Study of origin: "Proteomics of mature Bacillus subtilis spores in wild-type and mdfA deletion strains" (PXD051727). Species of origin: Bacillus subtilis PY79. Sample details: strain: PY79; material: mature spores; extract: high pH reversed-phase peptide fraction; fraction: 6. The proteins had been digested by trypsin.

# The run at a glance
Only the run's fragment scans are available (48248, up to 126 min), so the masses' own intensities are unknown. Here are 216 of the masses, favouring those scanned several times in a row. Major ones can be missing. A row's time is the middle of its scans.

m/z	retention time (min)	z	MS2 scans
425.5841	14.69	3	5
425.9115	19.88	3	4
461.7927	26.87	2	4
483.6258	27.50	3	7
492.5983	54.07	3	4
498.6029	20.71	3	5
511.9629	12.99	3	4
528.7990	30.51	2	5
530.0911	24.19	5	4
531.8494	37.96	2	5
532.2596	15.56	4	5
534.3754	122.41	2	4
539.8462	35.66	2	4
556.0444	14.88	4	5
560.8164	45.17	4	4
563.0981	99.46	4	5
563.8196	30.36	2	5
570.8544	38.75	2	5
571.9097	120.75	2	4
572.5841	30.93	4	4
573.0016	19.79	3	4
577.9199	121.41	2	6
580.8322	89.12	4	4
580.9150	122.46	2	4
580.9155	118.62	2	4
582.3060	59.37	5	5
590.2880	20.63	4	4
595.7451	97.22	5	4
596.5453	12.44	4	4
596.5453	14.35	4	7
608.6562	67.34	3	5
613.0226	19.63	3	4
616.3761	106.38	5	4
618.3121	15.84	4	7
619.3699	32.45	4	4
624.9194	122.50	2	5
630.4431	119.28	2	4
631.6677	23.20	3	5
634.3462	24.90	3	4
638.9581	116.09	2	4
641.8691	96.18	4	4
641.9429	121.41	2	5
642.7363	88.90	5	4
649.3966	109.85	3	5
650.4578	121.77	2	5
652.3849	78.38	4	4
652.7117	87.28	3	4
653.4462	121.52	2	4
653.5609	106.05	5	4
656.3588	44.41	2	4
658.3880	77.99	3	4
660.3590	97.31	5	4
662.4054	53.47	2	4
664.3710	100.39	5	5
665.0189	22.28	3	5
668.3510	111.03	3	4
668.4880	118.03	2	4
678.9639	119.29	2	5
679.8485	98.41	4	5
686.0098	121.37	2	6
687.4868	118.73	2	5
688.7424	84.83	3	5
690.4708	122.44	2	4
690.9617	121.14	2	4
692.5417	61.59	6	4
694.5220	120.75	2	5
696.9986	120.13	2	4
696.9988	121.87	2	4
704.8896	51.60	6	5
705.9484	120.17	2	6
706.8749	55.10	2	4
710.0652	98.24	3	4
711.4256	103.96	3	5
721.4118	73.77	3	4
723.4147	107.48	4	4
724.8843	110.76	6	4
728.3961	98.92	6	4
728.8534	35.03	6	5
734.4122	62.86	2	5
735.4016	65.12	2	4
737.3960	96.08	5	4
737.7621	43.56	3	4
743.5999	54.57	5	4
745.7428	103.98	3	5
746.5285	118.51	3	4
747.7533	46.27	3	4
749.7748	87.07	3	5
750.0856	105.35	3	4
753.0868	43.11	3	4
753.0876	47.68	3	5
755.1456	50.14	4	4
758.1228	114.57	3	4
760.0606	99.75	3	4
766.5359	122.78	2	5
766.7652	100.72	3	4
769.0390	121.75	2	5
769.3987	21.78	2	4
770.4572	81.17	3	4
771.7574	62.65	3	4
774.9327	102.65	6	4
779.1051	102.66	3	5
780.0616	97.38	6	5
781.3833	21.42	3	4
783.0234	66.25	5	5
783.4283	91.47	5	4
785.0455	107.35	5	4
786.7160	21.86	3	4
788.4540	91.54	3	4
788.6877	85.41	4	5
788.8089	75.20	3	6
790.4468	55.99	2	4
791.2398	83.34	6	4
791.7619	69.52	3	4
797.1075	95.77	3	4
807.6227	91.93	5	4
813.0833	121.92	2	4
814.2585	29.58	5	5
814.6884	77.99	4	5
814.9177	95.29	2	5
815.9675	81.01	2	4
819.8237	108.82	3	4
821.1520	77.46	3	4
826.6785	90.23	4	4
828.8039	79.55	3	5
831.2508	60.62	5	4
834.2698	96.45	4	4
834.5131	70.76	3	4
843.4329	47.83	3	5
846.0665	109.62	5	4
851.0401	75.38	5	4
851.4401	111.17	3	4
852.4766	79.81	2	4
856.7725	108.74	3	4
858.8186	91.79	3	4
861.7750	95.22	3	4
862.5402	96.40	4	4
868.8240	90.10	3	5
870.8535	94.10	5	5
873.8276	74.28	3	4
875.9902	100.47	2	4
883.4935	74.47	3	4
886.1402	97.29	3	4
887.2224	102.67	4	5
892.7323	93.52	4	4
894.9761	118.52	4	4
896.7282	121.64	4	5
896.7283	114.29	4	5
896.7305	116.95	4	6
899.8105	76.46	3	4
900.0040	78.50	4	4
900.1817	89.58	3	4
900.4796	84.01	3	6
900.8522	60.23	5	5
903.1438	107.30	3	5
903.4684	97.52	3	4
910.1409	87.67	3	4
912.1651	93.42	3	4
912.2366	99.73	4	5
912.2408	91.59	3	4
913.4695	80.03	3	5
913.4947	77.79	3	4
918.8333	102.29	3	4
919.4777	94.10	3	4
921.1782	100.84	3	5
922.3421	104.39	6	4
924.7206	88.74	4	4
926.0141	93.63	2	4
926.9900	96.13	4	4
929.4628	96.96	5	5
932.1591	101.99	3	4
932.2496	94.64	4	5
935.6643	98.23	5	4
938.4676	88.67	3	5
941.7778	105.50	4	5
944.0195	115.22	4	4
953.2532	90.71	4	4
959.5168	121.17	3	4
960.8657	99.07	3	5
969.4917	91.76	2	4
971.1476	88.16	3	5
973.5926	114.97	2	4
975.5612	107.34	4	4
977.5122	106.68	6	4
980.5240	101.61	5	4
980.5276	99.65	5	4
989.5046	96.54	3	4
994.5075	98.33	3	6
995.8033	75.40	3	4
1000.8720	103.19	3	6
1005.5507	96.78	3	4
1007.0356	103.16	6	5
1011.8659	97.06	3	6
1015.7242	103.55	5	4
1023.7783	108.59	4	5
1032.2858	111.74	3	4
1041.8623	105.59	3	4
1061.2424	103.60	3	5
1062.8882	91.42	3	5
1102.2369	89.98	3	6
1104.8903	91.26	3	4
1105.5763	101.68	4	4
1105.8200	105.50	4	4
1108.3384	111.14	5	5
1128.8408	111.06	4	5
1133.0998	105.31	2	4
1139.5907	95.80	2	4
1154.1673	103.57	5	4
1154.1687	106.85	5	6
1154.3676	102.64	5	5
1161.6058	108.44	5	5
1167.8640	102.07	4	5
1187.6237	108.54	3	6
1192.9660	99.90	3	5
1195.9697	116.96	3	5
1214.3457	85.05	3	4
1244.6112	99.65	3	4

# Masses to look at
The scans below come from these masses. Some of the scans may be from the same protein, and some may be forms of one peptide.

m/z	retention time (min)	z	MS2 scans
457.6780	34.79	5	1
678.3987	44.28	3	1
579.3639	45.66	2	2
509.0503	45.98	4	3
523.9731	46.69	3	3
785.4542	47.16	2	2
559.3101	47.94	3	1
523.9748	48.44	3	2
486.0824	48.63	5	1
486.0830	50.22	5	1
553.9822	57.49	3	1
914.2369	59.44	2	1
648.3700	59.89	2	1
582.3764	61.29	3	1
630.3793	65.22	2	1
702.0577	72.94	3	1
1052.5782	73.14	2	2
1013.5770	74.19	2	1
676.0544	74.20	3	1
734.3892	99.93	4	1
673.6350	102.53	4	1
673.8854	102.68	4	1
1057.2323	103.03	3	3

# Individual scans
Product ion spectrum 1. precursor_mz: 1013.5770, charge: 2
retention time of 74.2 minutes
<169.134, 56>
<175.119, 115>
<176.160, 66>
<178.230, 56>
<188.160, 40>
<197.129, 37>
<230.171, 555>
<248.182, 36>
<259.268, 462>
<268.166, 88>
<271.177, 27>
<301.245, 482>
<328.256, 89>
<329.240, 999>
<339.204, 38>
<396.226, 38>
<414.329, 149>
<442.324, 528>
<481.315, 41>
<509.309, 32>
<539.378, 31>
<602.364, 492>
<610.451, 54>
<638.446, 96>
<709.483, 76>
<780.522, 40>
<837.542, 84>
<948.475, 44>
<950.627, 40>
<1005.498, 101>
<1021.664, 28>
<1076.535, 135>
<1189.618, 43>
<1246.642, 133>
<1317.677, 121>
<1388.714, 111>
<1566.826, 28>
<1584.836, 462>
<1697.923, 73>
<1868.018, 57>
Call: (+229.16)-VIPVAAGLAGGSSDAAATLR (99%)
Peak labels:
175.119 y1+
602.364 y6+
948.475 y10+
1005.498 y11+
1076.535 y12+
1189.618 y13+
1246.642 y14+
1317.677 y15+
1388.714 y16+
1584.836 y18+
1697.923 y19+
329.240 b1+
442.324 b2+
539.378 b3+
638.446 b4+
709.483 b5+
780.522 b6+
837.542 b7+
950.627 b8+
1021.664 b9+
271.177 y2-NH3+
1566.826 y18-H2O+
301.245 a1+
414.329 a2+
610.451 a4+
169.134 internal-PV-CO
197.129 internal-PV
268.166 internal-PVA
339.204 internal-PVAA
396.226 internal-PVAAG
509.309 internal-PVAAGL
230.171 whole tag

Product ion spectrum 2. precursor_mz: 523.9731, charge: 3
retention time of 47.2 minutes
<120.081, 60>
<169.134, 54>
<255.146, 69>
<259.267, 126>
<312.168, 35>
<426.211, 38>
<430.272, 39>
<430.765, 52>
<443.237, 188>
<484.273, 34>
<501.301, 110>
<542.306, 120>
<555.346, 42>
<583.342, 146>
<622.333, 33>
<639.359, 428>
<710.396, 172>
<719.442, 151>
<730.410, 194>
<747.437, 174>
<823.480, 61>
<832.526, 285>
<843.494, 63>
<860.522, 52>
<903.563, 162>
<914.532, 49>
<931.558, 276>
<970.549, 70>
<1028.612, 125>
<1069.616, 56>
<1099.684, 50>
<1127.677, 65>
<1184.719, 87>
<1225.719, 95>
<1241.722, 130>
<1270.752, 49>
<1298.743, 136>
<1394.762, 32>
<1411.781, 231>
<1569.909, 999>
Call: (+229.16)-DRVFIAPVGGGPR (99%)
Peak labels:
443.237 y5+
542.306 y6+
639.359 y7+
710.396 y8+
823.480 y9+
970.549 y10+
1069.616 y11+
1225.719 y12+
501.301 b2+
747.437 b4+
860.522 b5+
430.765 b5++
931.558 b6+
1028.612 b7+
1127.677 b8+
1241.722 b10+
1298.743 b11+
255.146 y2-NH3+
312.168 y3-NH3+
426.211 y5-NH3+
622.333 y7-NH3+
484.273 b2-NH3+
583.342 b3-NH3+
730.410 b4-NH3+
843.494 b5-NH3+
914.532 b6-NH3+
719.442 a4+
832.526 a5+
903.563 a6+
1099.684 a8+
1270.752 a11+
1569.909 precursor+
120.081 imm F

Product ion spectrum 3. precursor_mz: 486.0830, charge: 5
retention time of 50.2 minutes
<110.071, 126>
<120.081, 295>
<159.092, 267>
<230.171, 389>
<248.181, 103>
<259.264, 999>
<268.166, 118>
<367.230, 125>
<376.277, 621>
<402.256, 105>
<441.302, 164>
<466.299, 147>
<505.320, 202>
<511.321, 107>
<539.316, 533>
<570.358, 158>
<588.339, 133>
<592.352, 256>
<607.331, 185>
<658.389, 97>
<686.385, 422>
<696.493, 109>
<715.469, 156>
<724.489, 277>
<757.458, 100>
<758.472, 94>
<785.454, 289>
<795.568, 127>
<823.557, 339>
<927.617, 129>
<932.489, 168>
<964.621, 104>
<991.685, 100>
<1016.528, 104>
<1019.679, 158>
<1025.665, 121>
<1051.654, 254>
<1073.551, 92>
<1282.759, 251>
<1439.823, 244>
Call: (+229.16)-K(+229.16)HVPVFISEDM(+15.99)VGHK(+229.16) (90%)
Peak labels:
376.277 y1+
570.358 y3+
724.489 b2+
823.557 b3+
1019.679 b5+
696.493 a2+
795.568 a3+
991.685 a5+
110.071 imm H
120.081 imm F
230.171 whole tag
Likely co-fragmented peptide: (+229.16)-TAHFVM(+15.99)TGAWSEK(+229.16)/4 at m/z 485.51, with b2+ 402.256, y2+ 505.320, b3+ 539.316, y3+ 592.352, b4+ 686.385, b5+ 785.454, b6+ 932.489

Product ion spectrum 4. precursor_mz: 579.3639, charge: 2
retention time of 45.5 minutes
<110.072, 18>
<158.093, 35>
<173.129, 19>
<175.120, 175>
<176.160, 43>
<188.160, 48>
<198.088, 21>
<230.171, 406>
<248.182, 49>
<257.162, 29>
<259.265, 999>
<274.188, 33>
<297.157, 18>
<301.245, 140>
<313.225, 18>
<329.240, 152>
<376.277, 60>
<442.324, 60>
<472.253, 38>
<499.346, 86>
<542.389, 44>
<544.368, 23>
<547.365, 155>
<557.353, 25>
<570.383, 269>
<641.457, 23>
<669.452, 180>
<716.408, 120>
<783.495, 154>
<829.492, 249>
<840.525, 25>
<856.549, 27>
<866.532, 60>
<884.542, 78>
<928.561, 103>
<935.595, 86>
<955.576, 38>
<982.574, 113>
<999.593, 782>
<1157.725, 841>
Call: (+229.16)-VLGAVNTVR (80%); (+229.16)-VIGAVNTVR (15%)
Peak labels (top candidate):
175.120 y1+
274.188 y2+
716.408 y7+
829.492 y8+
329.240 b1+
442.324 b2+
499.346 b3+
570.383 b4+
669.452 b5+
783.495 b6+
884.542 b7+
158.093 y1-NH3+
257.162 y2-NH3+
472.253 y4-NH3+
866.532 b7-H2O+
301.245 a1+
542.389 a4+
641.457 a5+
856.549 a7+
1157.725 precursor+
230.171 whole tag

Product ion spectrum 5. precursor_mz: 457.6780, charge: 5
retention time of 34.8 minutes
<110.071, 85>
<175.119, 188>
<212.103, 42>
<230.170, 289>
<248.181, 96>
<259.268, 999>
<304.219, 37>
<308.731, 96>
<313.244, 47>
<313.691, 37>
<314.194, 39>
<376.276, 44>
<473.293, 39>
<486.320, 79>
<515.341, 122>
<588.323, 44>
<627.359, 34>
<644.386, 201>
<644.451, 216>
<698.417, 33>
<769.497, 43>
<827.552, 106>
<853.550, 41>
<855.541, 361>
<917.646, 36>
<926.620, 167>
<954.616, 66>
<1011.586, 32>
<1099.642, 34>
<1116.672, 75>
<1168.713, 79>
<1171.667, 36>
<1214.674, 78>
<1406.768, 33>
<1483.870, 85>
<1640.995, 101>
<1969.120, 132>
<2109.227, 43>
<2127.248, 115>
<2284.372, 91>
Call: (+229.16)-GK(+229.16)PNVVDK(+229.16)DEAIRR (99%)
Peak labels:
175.119 y1+
515.341 y4+
644.386 y5+
1116.672 y7+
644.451 b2+
855.541 b4+
954.616 b5+
1168.713 b7+
1640.995 b9+
314.194 y2-NH3+
627.359 y5-NH3+
313.691 y5-H2O++
1099.642 y7-NH3+
1214.674 y8-NH3+
827.552 a4+
926.620 a5+
2284.372 precursor+
588.323 internal-DK(+229.16)D
230.170 whole tag

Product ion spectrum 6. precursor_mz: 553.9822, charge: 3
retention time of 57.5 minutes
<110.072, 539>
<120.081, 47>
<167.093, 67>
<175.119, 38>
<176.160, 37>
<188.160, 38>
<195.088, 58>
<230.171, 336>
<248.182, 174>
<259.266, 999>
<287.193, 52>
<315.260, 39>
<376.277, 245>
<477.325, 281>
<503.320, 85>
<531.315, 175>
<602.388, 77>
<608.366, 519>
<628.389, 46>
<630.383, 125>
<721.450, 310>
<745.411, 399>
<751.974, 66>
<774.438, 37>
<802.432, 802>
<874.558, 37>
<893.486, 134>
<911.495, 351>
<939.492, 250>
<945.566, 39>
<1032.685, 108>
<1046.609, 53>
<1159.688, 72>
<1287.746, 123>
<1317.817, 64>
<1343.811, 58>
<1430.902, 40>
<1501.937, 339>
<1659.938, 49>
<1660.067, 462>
Call: (+229.16)-GPFVDGHLMTK(+229.16) (99%)
Peak labels:
376.277 y1+
477.325 y2+
608.366 y3+
721.450 y4+
287.193 b1+
531.315 b3+
630.383 b4+
745.411 b5+
802.432 b6+
939.492 b7+
503.320 a3+
602.388 a4+
774.438 a6+
911.495 a7+
1659.938 precursor+
167.093 internal-GH-CO
195.088 internal-GH
110.072 imm H
120.081 imm F
230.171 whole tag

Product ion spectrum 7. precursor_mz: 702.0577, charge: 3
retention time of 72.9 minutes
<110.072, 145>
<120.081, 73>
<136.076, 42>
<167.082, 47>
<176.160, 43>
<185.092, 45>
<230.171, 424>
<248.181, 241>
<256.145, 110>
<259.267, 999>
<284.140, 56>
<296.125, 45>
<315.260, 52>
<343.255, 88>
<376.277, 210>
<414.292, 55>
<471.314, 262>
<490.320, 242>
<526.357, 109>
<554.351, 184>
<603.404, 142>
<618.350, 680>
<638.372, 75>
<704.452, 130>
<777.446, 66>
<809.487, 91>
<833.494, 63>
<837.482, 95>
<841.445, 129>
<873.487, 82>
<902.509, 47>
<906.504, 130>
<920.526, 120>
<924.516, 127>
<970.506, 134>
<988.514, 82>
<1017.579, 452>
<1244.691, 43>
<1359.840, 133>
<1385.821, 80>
Call: (+229.16)-LAGM(+15.99)PWSVPSETLNK(+229.16) (99%)
Peak labels:
376.277 y1+
490.320 y2+
603.404 y3+
704.452 y4+
833.494 y5+
920.526 y6+
1017.579 y7+
343.255 b1+
414.292 b2+
471.314 b3+
618.350 b4+
988.514 b7+
902.509 y6-H2O+
554.351 b4-CH4SO+
837.482 b6-CH4SO+
924.516 b7-CH4SO+
970.506 b7-H2O+
315.260 a1+
167.082 internal-PS-H2O
185.092 internal-PS
256.145 internal-PW-CO
284.140 internal-PW
230.171 whole tag

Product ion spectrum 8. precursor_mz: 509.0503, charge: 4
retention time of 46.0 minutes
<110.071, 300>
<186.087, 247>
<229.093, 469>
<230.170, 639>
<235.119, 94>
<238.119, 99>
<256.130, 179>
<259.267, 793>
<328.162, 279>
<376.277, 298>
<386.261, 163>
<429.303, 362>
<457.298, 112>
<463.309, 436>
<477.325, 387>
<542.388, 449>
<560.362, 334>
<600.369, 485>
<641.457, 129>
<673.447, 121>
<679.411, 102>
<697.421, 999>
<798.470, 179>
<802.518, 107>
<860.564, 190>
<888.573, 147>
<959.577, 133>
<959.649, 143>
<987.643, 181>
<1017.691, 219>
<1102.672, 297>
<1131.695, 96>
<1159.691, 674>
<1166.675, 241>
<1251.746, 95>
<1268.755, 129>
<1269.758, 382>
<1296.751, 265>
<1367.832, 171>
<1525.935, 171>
Call: (+229.16)-K(+229.16)GPFVDGHLM(+15.99)TK(+229.16) (99%)
Peak labels:
376.277 y1+
477.325 y2+
888.573 b4+
987.643 b5+
1102.672 b6+
1159.691 b7+
1296.751 b8+
560.362 y3-CH4SO+
673.447 y4-CH4SO+
959.649 a5+
1131.695 a7+
1268.755 a8+
110.071 imm H
230.170 whole tag

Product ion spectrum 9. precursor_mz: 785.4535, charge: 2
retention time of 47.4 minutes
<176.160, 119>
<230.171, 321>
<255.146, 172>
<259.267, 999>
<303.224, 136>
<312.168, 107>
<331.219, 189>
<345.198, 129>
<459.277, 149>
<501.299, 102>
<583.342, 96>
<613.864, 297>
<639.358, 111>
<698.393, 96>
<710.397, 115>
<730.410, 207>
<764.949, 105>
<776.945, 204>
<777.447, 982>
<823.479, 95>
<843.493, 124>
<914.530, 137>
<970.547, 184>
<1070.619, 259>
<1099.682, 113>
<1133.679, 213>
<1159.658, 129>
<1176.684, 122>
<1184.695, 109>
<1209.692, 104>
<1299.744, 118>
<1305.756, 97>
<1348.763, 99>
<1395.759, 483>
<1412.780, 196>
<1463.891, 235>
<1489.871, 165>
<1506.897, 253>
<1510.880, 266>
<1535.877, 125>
The same neutral mass as scan 2, at another charge and at about the same time. The peaks in common include that scan's b2+, y7+, y8+, y9+ and y10+.
Call: (+229.16)-DRVFIAPVGGGPR (99%)
Peak labels:
639.358 y7+
710.397 y8+
823.479 y9+
970.547 y10+
345.198 b1+
501.299 b2+
1184.695 b9+
255.146 y2-NH3+
312.168 y3-NH3+
583.342 b3-NH3+
730.410 b4-NH3+
843.493 b5-NH3+
914.530 b6-NH3+
776.945 precursor-NH3++
230.171 whole tag

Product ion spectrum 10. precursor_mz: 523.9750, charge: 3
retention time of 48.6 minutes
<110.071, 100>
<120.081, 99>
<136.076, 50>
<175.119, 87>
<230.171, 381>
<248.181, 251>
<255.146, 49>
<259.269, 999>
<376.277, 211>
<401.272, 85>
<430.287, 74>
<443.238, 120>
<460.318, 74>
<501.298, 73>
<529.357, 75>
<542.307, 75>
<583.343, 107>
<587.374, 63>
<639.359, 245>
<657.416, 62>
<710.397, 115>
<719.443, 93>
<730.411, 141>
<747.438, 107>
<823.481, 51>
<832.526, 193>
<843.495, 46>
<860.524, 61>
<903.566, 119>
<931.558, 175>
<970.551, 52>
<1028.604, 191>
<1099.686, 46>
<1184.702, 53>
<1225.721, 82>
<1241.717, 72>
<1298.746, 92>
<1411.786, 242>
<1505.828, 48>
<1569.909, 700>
The same precursor as scan 2. The peaks in common include scan 2's b11+, y5+, y6+, y7+, y8+, y9+, y10+ and y12+.
Call: (+229.16)-DRVFIAPVGGGPR (99%)
Peak labels:
175.119 y1+
443.238 y5+
542.307 y6+
639.359 y7+
710.397 y8+
823.481 y9+
970.551 y10+
1225.721 y12+
501.298 b2+
747.438 b4+
860.524 b5+
931.558 b6+
1028.604 b7+
1184.702 b9+
1241.717 b10+
1298.746 b11+
255.146 y2-NH3+
583.343 b3-NH3+
730.411 b4-NH3+
843.495 b5-NH3+
719.443 a4+
832.526 a5+
903.566 a6+
1569.909 precursor+
120.081 imm F
230.171 whole tag

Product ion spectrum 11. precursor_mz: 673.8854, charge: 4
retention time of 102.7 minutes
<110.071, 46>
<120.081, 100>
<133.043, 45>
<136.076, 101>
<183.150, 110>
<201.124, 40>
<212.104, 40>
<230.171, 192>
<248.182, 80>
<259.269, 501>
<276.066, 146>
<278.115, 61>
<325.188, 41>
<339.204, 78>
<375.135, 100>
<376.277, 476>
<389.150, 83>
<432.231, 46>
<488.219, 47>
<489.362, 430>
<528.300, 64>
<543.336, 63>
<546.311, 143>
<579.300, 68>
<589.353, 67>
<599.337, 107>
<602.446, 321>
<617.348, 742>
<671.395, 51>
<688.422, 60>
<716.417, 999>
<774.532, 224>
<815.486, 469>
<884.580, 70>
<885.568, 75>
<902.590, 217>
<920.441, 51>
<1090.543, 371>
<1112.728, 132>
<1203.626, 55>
Call: (+229.16)-AASSAVVC(+57.02)DIVYNPIQTALLK(+229.16) via the M+1 peak (95%)
Peak labels:
376.277 y1+
489.362 y2+
602.446 y3+
774.532 y5+
902.590 y6+
1112.728 y8+
546.311 b4+
617.348 b5+
716.417 b6+
815.486 b7+
1090.543 b9+
1203.626 b10+
884.580 y6-H2O+
885.568 y6-NH3+
528.300 b4-H2O+
599.337 b5-H2O+
589.353 a5+
688.422 a6+
212.104 internal-NP
276.066 internal-C(+57.02)D
278.115 internal-YN
325.188 internal-NPI
339.204 internal-PIQ
375.135 internal-VC(+57.02)D
389.150 internal-C(+57.02)DI
488.219 internal-VC(+57.02)DI
133.043 imm C(cam)
136.076 imm Y
230.171 whole tag

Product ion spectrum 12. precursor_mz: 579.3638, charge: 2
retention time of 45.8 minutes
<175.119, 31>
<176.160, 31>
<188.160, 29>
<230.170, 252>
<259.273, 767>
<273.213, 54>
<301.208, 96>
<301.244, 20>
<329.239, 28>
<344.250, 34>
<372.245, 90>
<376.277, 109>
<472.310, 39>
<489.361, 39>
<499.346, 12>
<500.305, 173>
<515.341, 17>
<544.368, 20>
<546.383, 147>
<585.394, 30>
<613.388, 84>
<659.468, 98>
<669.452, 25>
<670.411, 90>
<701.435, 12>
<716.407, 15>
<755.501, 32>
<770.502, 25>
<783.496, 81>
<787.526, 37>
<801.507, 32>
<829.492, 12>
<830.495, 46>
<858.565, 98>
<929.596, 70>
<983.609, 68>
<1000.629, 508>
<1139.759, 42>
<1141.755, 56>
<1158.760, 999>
Call: (+229.16)-VLGAVNTVR (75%); (+229.16)-VIGAVNTVR (15%)
Peak labels (top candidate):
175.119 y1+
716.407 y7+
829.492 y8+
329.239 b1+
499.346 b3+
669.452 b5+
783.496 b6+
983.609 b8+
301.244 a1+
755.501 a6+
230.170 whole tag

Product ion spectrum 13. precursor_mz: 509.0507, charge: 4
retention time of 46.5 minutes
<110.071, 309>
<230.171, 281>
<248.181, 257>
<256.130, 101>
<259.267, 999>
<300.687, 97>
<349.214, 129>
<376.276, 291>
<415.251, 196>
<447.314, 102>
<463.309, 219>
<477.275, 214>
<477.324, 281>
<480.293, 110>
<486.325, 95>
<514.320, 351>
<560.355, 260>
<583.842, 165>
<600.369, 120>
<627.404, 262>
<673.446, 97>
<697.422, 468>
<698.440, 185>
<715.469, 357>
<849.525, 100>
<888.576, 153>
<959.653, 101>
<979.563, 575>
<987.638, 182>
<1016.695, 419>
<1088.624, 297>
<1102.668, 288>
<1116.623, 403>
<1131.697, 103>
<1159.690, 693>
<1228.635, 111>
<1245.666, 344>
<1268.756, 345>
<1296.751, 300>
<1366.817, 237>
The same precursor as scan 8. Recurring here: scan 8's b4+, b5+, b6+, b7+, b8+, y1+ and y2+.
Call: (+229.16)-K(+229.16)GPFVDGHLM(+15.99)TK(+229.16) (99%)
Peak labels:
376.276 y1+
477.324 y2+
888.576 b4+
987.638 b5+
1102.668 b6+
1159.690 b7+
1296.751 b8+
673.446 y4-CH4SO+
1131.697 a7+
1268.756 a8+
110.071 imm H
230.171 whole tag

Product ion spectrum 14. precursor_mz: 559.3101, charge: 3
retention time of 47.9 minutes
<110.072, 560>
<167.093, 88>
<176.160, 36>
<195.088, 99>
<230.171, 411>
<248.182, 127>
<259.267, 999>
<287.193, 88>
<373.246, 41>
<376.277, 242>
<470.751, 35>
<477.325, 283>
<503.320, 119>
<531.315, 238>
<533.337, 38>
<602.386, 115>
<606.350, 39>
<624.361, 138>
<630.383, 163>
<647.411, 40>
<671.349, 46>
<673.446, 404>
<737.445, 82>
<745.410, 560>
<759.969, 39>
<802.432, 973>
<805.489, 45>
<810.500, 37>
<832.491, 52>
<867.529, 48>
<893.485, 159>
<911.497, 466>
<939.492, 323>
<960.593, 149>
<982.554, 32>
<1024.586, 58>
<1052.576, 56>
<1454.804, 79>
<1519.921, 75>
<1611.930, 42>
Against scan 6, the neutral mass is about 15.98 Da heavier. The peaks in common include scan 6's b1+, b3+, b4+, b5+, b6+, b7+, y1+ and y2+. Moved by the same mass: that scan's y3+ to 624.361, y4+ to 737.445.
Call: (+229.16)-GPFVDGHLM(+15.99)TK(+229.16) (90%)
Peak labels:
376.277 y1+
477.325 y2+
624.361 y3+
737.445 y4+
287.193 b1+
531.315 b3+
630.383 b4+
745.410 b5+
802.432 b6+
939.492 b7+
1052.576 b8+
606.350 y3-H2O+
673.446 y4-CH4SO+
810.500 y5-CH4SO+
867.529 y6-CH4SO+
982.554 y7-CH4SO+
503.320 a3+
602.386 a4+
911.497 a7+
1024.586 a8+
167.093 internal-GH-CO
195.088 internal-GH
110.072 imm H
230.171 whole tag

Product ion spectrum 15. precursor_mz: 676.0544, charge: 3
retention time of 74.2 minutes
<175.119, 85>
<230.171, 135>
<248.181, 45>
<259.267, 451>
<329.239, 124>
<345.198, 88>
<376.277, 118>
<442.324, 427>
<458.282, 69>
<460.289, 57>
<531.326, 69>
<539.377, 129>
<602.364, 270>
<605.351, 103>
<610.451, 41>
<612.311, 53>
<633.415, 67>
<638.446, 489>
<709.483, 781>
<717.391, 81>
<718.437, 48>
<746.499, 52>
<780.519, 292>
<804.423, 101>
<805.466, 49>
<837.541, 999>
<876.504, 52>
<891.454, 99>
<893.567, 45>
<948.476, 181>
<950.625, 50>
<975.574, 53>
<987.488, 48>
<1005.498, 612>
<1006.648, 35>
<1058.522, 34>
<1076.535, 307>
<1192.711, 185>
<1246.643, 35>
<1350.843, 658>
The same neutral mass as scan 1, at another charge and at about the same time. Recurring here: scan 1's b7+, b8+, y1+, y6+, y10+, y11+, y12+ and y14+.
Call: (+229.16)-VIPVAAGLAGGSSDAAATLR (99%)
Peak labels:
175.119 y1+
460.289 y4+
531.326 y5+
602.364 y6+
717.391 y7+
804.423 y8+
891.454 y9+
948.476 y10+
1005.498 y11+
1076.535 y12+
1246.643 y14+
329.239 b1+
442.324 b2+
539.377 b3+
638.446 b4+
709.483 b5+
780.519 b6+
837.541 b7+
950.625 b8+
987.488 y11-H2O+
1058.522 y12-H2O+
610.451 a4+
230.171 whole tag

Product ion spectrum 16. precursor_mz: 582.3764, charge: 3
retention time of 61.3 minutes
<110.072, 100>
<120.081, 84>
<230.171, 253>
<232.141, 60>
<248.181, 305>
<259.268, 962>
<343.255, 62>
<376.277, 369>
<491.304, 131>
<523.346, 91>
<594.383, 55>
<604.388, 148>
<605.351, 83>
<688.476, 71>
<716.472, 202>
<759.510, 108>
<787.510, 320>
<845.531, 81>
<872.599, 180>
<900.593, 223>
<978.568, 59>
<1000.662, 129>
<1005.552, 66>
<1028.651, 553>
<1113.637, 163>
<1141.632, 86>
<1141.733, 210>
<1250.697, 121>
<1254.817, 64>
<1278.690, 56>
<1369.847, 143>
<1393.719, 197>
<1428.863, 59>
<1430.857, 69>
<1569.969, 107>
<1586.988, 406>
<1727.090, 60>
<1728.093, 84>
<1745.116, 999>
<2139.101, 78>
Call: (+229.16)-K(+229.16)EAIQLLDK(+229.16) (99%)
Peak labels:
376.277 y1+
491.304 y2+
604.388 y3+
845.531 y5+
716.472 b2+
787.510 b3+
900.593 b4+
1028.651 b5+
1141.733 b6+
1254.817 b7+
1369.847 b8+
688.476 a2+
759.510 a3+
872.599 a4+
1000.662 a5+
1745.116 precursor+
230.171 whole tag

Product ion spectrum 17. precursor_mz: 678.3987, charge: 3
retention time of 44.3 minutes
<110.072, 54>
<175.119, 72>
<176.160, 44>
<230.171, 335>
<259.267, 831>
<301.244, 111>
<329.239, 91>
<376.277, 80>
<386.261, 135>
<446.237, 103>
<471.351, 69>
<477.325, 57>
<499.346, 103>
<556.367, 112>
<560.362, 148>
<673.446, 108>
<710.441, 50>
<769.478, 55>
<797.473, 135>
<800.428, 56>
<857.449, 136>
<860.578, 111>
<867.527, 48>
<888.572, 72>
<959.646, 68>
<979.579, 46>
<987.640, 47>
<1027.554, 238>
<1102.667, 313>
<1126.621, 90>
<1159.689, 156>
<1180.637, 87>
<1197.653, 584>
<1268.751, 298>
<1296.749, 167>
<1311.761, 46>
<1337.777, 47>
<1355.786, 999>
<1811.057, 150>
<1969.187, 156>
Same neutral mass as scan 13, in a different charge state, but 2 min earlier. Shared peaks include that scan's b4+, b5+, b6+, b7+, b8+, y1+ and y2+.
Call: (+229.16)-K(+229.16)GPFVDGHLM(+15.99)TK(+229.16) (90%)
Peak labels:
376.277 y1+
477.325 y2+
888.572 b4+
987.640 b5+
1102.667 b6+
1159.689 b7+
1296.749 b8+
560.362 y3-CH4SO+
673.446 y4-CH4SO+
867.527 y6-CH4SO+
860.578 a4+
959.646 a5+
1268.751 a8+
110.072 imm H
230.171 whole tag

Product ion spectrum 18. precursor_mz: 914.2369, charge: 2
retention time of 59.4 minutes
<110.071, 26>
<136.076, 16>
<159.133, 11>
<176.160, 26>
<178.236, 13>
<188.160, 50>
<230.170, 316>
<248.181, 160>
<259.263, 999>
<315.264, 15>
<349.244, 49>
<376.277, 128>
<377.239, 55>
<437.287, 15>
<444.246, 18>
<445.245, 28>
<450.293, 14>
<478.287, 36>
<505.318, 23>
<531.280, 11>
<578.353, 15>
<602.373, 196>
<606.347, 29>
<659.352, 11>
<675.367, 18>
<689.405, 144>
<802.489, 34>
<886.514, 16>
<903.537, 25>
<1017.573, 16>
Call: unidentified

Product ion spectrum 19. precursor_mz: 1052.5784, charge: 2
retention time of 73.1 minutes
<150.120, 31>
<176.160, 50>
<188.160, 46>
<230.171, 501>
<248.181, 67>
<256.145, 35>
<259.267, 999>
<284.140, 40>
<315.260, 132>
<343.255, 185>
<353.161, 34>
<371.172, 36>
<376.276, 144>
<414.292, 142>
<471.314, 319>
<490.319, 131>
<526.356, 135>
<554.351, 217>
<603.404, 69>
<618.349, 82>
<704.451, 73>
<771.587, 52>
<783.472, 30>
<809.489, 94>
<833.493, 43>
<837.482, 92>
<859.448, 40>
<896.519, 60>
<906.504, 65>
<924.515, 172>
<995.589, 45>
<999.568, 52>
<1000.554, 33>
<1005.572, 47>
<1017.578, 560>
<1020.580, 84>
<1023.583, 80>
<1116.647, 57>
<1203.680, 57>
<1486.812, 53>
The same neutral mass as scan 7, in a different charge state and at about the same time. Shared peaks include scan 7's b3+, b4+, y1+, y2+, y3+, y4+, y5+ and y7+.
Call: (+229.16)-LAGM(+15.99)PWSVPSETLNK(+229.16) (99%)
Peak labels:
376.276 y1+
490.319 y2+
603.404 y3+
704.451 y4+
833.493 y5+
1017.578 y7+
1116.647 y8+
1203.680 y9+
1486.812 y11+
343.255 b1+
414.292 b2+
471.314 b3+
618.349 b4+
999.568 y7-H2O+
1000.554 y7-NH3+
554.351 b4-CH4SO+
837.482 b6-CH4SO+
924.515 b7-CH4SO+
1023.583 b8-CH4SO+
315.260 a1+
1020.580 precursor-CH4SO++
256.145 internal-PW-CO
284.140 internal-PW
353.161 internal-PWS-H2O
371.172 internal-PWS
230.171 whole tag

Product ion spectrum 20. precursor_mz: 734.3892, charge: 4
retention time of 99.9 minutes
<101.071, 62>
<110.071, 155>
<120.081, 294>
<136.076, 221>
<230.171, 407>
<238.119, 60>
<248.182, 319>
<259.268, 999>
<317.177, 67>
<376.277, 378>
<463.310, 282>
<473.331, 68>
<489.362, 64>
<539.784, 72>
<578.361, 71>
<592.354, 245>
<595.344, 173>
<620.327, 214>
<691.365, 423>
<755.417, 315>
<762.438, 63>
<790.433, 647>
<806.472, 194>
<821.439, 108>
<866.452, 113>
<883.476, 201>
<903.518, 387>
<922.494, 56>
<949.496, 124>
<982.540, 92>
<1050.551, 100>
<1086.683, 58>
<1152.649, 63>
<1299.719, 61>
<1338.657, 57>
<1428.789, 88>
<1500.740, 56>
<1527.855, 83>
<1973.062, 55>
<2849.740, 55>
Call: (+229.16)-FGADAVLM(+15.99)SGSGPTVFGLVQYESK(+229.16) (99%)
Peak labels:
376.277 y1+
463.310 y2+
592.354 y3+
755.417 y4+
883.476 y5+
982.540 y6+
1152.649 y8+
1299.719 y9+
620.327 b4+
691.365 b5+
790.433 b6+
903.518 b7+
1050.551 b8+
1338.657 b12+
866.452 y5-NH3+
762.438 a6+
101.071 imm Q
120.081 imm F
136.076 imm Y
230.171 whole tag

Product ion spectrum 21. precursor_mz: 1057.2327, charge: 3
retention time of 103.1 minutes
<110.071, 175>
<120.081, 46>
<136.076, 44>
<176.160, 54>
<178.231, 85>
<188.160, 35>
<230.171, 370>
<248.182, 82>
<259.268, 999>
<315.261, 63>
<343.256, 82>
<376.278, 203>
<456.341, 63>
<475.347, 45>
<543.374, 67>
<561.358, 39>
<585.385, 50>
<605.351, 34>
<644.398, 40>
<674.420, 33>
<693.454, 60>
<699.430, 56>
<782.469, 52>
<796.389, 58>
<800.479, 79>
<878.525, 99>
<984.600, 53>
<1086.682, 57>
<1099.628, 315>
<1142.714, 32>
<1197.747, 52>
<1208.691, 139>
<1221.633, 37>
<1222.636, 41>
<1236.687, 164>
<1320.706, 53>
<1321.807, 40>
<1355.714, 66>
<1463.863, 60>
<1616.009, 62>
Call: unassigned

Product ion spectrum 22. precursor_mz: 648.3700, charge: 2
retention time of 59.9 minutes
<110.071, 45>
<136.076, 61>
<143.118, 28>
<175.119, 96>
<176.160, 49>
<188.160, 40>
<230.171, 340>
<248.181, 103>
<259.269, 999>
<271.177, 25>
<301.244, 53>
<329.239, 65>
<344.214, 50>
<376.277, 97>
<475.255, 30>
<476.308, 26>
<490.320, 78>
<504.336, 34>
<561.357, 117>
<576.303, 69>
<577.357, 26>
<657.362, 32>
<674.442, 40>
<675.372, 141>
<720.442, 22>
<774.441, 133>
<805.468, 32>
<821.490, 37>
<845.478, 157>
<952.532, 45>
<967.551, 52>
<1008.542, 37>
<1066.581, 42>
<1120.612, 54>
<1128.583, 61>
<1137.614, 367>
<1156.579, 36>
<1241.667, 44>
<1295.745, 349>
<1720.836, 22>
Call: (+229.16)-NMTVVAYIR (99%)
Peak labels:
175.119 y1+
720.442 y6+
821.490 y7+
952.532 y8+
344.214 b1+
475.255 b2+
576.303 b3+
675.372 b4+
774.441 b5+
845.478 b6+
1008.542 b7+
271.177 y2-NH3+
657.362 b4-H2O+
1295.745 precursor+
136.076 imm Y
230.171 whole tag

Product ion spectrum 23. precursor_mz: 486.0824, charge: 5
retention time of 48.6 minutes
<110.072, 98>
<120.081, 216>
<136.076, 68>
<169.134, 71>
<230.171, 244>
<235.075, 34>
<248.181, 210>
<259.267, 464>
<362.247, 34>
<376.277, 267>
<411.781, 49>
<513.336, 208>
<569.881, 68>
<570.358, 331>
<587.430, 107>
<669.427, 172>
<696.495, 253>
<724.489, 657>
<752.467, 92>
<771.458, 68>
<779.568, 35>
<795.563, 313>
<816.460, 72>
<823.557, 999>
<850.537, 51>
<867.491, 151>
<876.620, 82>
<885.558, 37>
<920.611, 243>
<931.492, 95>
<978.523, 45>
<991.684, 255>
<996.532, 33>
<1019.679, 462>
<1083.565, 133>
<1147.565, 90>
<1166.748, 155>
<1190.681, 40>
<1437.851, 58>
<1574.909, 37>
Same precursor as scan 3, but 2 min earlier. Shared peaks include that scan's b2+, b3+, b5+, y1+ and y3+.
Call: (+229.16)-K(+229.16)HVPVFISEDM(+15.99)VGHK(+229.16) (99%)
Peak labels:
376.277 y1+
513.336 y2+
570.358 y3+
669.427 y4+
816.460 y5+
931.492 y6+
1147.565 y8+
587.430 b1+
724.489 b2+
823.557 b3+
920.611 b4+
1019.679 b5+
1166.748 b6+
752.467 y5-CH4SO+
867.491 y6-CH4SO+
996.532 y7-CH4SO+
1083.565 y8-CH4SO+
696.495 a2+
795.563 a3+
991.684 a5+
110.072 imm H
120.081 imm F
230.171 whole tag

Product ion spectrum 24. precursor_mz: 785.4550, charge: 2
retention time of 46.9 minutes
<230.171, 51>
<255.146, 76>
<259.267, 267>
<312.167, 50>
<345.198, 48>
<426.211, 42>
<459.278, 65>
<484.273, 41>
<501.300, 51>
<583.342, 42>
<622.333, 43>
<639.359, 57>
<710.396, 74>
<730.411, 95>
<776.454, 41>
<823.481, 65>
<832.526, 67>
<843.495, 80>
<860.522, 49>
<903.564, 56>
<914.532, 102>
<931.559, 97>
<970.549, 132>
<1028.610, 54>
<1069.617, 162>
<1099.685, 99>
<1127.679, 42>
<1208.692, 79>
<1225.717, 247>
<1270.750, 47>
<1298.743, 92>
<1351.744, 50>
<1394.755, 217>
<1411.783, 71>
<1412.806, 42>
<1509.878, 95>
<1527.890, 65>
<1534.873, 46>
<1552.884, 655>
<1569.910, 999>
Same neutral mass as scan 2, at another charge and at about the same time. Shared peaks include that scan's b8+, b11+, y7+, y8+, y9+, y10+, y11+ and y12+.
Call: (+229.16)-DRVFIAPVGGGPR (99%)
Peak labels:
639.359 y7+
710.396 y8+
823.481 y9+
970.549 y10+
1069.617 y11+
1225.717 y12+
345.198 b1+
501.300 b2+
860.522 b5+
931.559 b6+
1028.610 b7+
1127.679 b8+
1298.743 b11+
255.146 y2-NH3+
312.167 y3-NH3+
426.211 y5-NH3+
622.333 y7-NH3+
1208.692 y12-NH3+
484.273 b2-NH3+
583.342 b3-NH3+
730.411 b4-NH3+
843.495 b5-NH3+
914.532 b6-NH3+
832.526 a5+
903.564 a6+
1099.685 a8+
1270.750 a11+
776.454 precursor-H2O++
1569.910 precursor+
230.171 whole tag

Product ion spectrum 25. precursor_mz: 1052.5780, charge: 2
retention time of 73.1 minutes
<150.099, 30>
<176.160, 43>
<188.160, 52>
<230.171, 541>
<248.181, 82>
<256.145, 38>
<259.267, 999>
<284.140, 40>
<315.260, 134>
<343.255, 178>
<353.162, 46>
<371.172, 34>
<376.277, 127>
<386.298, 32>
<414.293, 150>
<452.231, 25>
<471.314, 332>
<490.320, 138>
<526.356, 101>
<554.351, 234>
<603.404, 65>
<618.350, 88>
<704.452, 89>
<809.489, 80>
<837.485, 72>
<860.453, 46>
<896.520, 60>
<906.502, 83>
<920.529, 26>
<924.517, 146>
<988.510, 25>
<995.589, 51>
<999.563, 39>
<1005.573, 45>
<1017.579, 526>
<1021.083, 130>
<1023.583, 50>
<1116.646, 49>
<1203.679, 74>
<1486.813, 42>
Same precursor as scan 19 and at about the same time. Recurring here: scan 19's y1+, y2+, y3+, y4+, y7+, y8+, y9+ and y11+.
Call: (+229.16)-LAGM(+15.99)PWSVPSETLNK(+229.16) (99%)
Peak labels:
376.277 y1+
490.320 y2+
603.404 y3+
704.452 y4+
920.529 y6+
1017.579 y7+
1116.646 y8+
1203.679 y9+
1486.813 y11+
343.255 b1+
414.293 b2+
471.314 b3+
618.350 b4+
988.510 b7+
999.563 y7-H2O+
554.351 b4-CH4SO+
837.485 b6-CH4SO+
924.517 b7-CH4SO+
1023.583 b8-CH4SO+
315.260 a1+
386.298 a2+
256.145 internal-PW-CO
284.140 internal-PW
353.162 internal-PWS-H2O
371.172 internal-PWS
230.171 whole tag

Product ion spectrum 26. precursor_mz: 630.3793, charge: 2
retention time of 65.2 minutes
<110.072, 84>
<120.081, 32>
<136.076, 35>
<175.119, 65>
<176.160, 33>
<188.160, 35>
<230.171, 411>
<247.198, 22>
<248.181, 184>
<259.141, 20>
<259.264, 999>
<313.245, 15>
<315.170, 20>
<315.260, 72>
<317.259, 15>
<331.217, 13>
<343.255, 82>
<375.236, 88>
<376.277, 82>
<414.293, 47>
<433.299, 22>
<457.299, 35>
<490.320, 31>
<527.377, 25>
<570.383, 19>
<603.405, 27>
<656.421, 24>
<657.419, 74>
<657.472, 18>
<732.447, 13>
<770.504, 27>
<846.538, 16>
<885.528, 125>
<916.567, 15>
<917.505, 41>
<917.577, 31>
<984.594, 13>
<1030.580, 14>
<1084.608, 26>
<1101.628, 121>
Call: (+229.16)-INLSLDVTR (99%)
Peak labels:
175.119 y1+
375.236 y3+
917.505 y8+
343.255 b1+
457.299 b2+
570.383 b3+
657.419 b4+
770.504 b5+
885.528 b6+
984.594 b7+
259.141 y2-NH3+
315.260 a1+
315.170 internal-NLS
230.171 whole tag
Likely co-fragmented peptide: (+229.16)-IALELGGK(+229.16)/2 at m/z 629.91, with y1+ 376.277, b2+ 414.293, y2+ 433.299, y3+ 490.320, b3+ 527.377, y4+ 603.405, b4+ 656.421, y5+ 732.447, y7+ 916.567

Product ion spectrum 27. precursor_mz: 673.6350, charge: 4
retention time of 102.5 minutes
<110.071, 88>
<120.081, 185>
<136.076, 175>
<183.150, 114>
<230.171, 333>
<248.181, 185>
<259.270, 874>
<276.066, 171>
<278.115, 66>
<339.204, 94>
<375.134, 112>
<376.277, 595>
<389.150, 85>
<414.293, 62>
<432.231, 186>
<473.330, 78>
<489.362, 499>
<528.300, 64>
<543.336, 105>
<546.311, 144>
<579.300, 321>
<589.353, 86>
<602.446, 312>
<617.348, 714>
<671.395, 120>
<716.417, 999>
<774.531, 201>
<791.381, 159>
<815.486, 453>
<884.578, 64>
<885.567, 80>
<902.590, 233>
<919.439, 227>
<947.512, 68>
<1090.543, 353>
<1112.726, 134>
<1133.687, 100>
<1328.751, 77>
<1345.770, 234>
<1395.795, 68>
Call: (+229.16)-AASSAVVC(+57.02)DIVYNPIQTALLK(+229.16) (99%)
Peak labels:
376.277 y1+
489.362 y2+
602.446 y3+
774.531 y5+
902.590 y6+
1112.726 y8+
546.311 b4+
617.348 b5+
716.417 b6+
815.486 b7+
1090.543 b9+
884.578 y6-H2O+
885.567 y6-NH3+
528.300 b4-H2O+
589.353 a5+
276.066 internal-C(+57.02)D
278.115 internal-YN
339.204 internal-PIQ
375.134 internal-VC(+57.02)D
389.150 internal-C(+57.02)DI
136.076 imm Y
230.171 whole tag

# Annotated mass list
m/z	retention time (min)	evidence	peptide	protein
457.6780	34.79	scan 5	(+229.16)-GK(+229.16)PNVVDK(+229.16)DEAIRR	mmgA
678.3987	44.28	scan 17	(+229.16)-K(+229.16)GPFVDGHLM(+15.99)TK(+229.16)	rpsS
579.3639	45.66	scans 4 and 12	(+229.16)-VLGAVNTVR (I or L uncertain)	aroE
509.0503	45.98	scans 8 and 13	(+229.16)-K(+229.16)GPFVDGHLM(+15.99)TK(+229.16)	rpsS
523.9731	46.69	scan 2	(+229.16)-DRVFIAPVGGGPR	yodI
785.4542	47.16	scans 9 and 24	(+229.16)-DRVFIAPVGGGPR	yodI
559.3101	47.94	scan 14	(+229.16)-GPFVDGHLM(+15.99)TK(+229.16)	rpsS
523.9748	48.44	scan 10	(+229.16)-DRVFIAPVGGGPR	yodI
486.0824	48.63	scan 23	(+229.16)-K(+229.16)HVPVFISEDM(+15.99)VGHK(+229.16)	rpsS
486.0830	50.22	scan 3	(+229.16)-K(+229.16)HVPVFISEDM(+15.99)VGHK(+229.16)	rpsS
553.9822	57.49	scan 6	(+229.16)-GPFVDGHLMTK(+229.16)	rpsS
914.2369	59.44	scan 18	unknown	-
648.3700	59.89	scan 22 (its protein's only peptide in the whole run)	(+229.16)-NMTVVAYIR	yojF (rests on one peptide)
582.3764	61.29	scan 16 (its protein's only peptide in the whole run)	(+229.16)-K(+229.16)EAIQLLDK(+229.16)	tcyC (rests on one peptide)
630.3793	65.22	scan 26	(+229.16)-INLSLDVTR	ispE
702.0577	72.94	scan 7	(+229.16)-LAGM(+15.99)PWSVPSETLNK(+229.16)	mmgA
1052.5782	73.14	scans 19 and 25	(+229.16)-LAGM(+15.99)PWSVPSETLNK(+229.16)	mmgA
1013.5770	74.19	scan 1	(+229.16)-VIPVAAGLAGGSSDAAATLR	ispE
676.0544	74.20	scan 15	(+229.16)-VIPVAAGLAGGSSDAAATLR	ispE
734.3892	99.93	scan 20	(+229.16)-FGADAVLM(+15.99)SGSGPTVFGLVQYESK(+229.16)	ispE
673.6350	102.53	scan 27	(+229.16)-AASSAVVC(+57.02)DIVYNPIQTALLK(+229.16)	aroE
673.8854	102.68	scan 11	(+229.16)-AASSAVVC(+57.02)DIVYNPIQTALLK(+229.16) via the M+1 peak	aroE
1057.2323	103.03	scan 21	unknown	-

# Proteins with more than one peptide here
- Scans 1, 15, 20 and 26: 3 peptides of 4-diphosphocytidyl-2-C-methyl-D-erythritol kinase (ispE, P37550). These scans cover residues 11-19, 92-111 and 238-261 of its 289 residues.
- Scans 3, 6, 8, 13, 14, 17 and 23: 3 peptides of Small ribosomal subunit protein uS19 (rpsS, P21476). These scans cover residues 7-18 and 56-70 of its 92 residues.
- Scans 4, 11, 12 and 27: 2 peptides of Shikimate dehydrogenase (NADP(+)) (aroE, P54374). These scans cover residues 82-90 and 210-230 of its 280 residues.
- Scans 5, 7, 19 and 25: 2 peptides of Acetyl-CoA acetyltransferase (mmgA, P45855). These scans cover residues 72-86 and 209-222 of its 393 residues.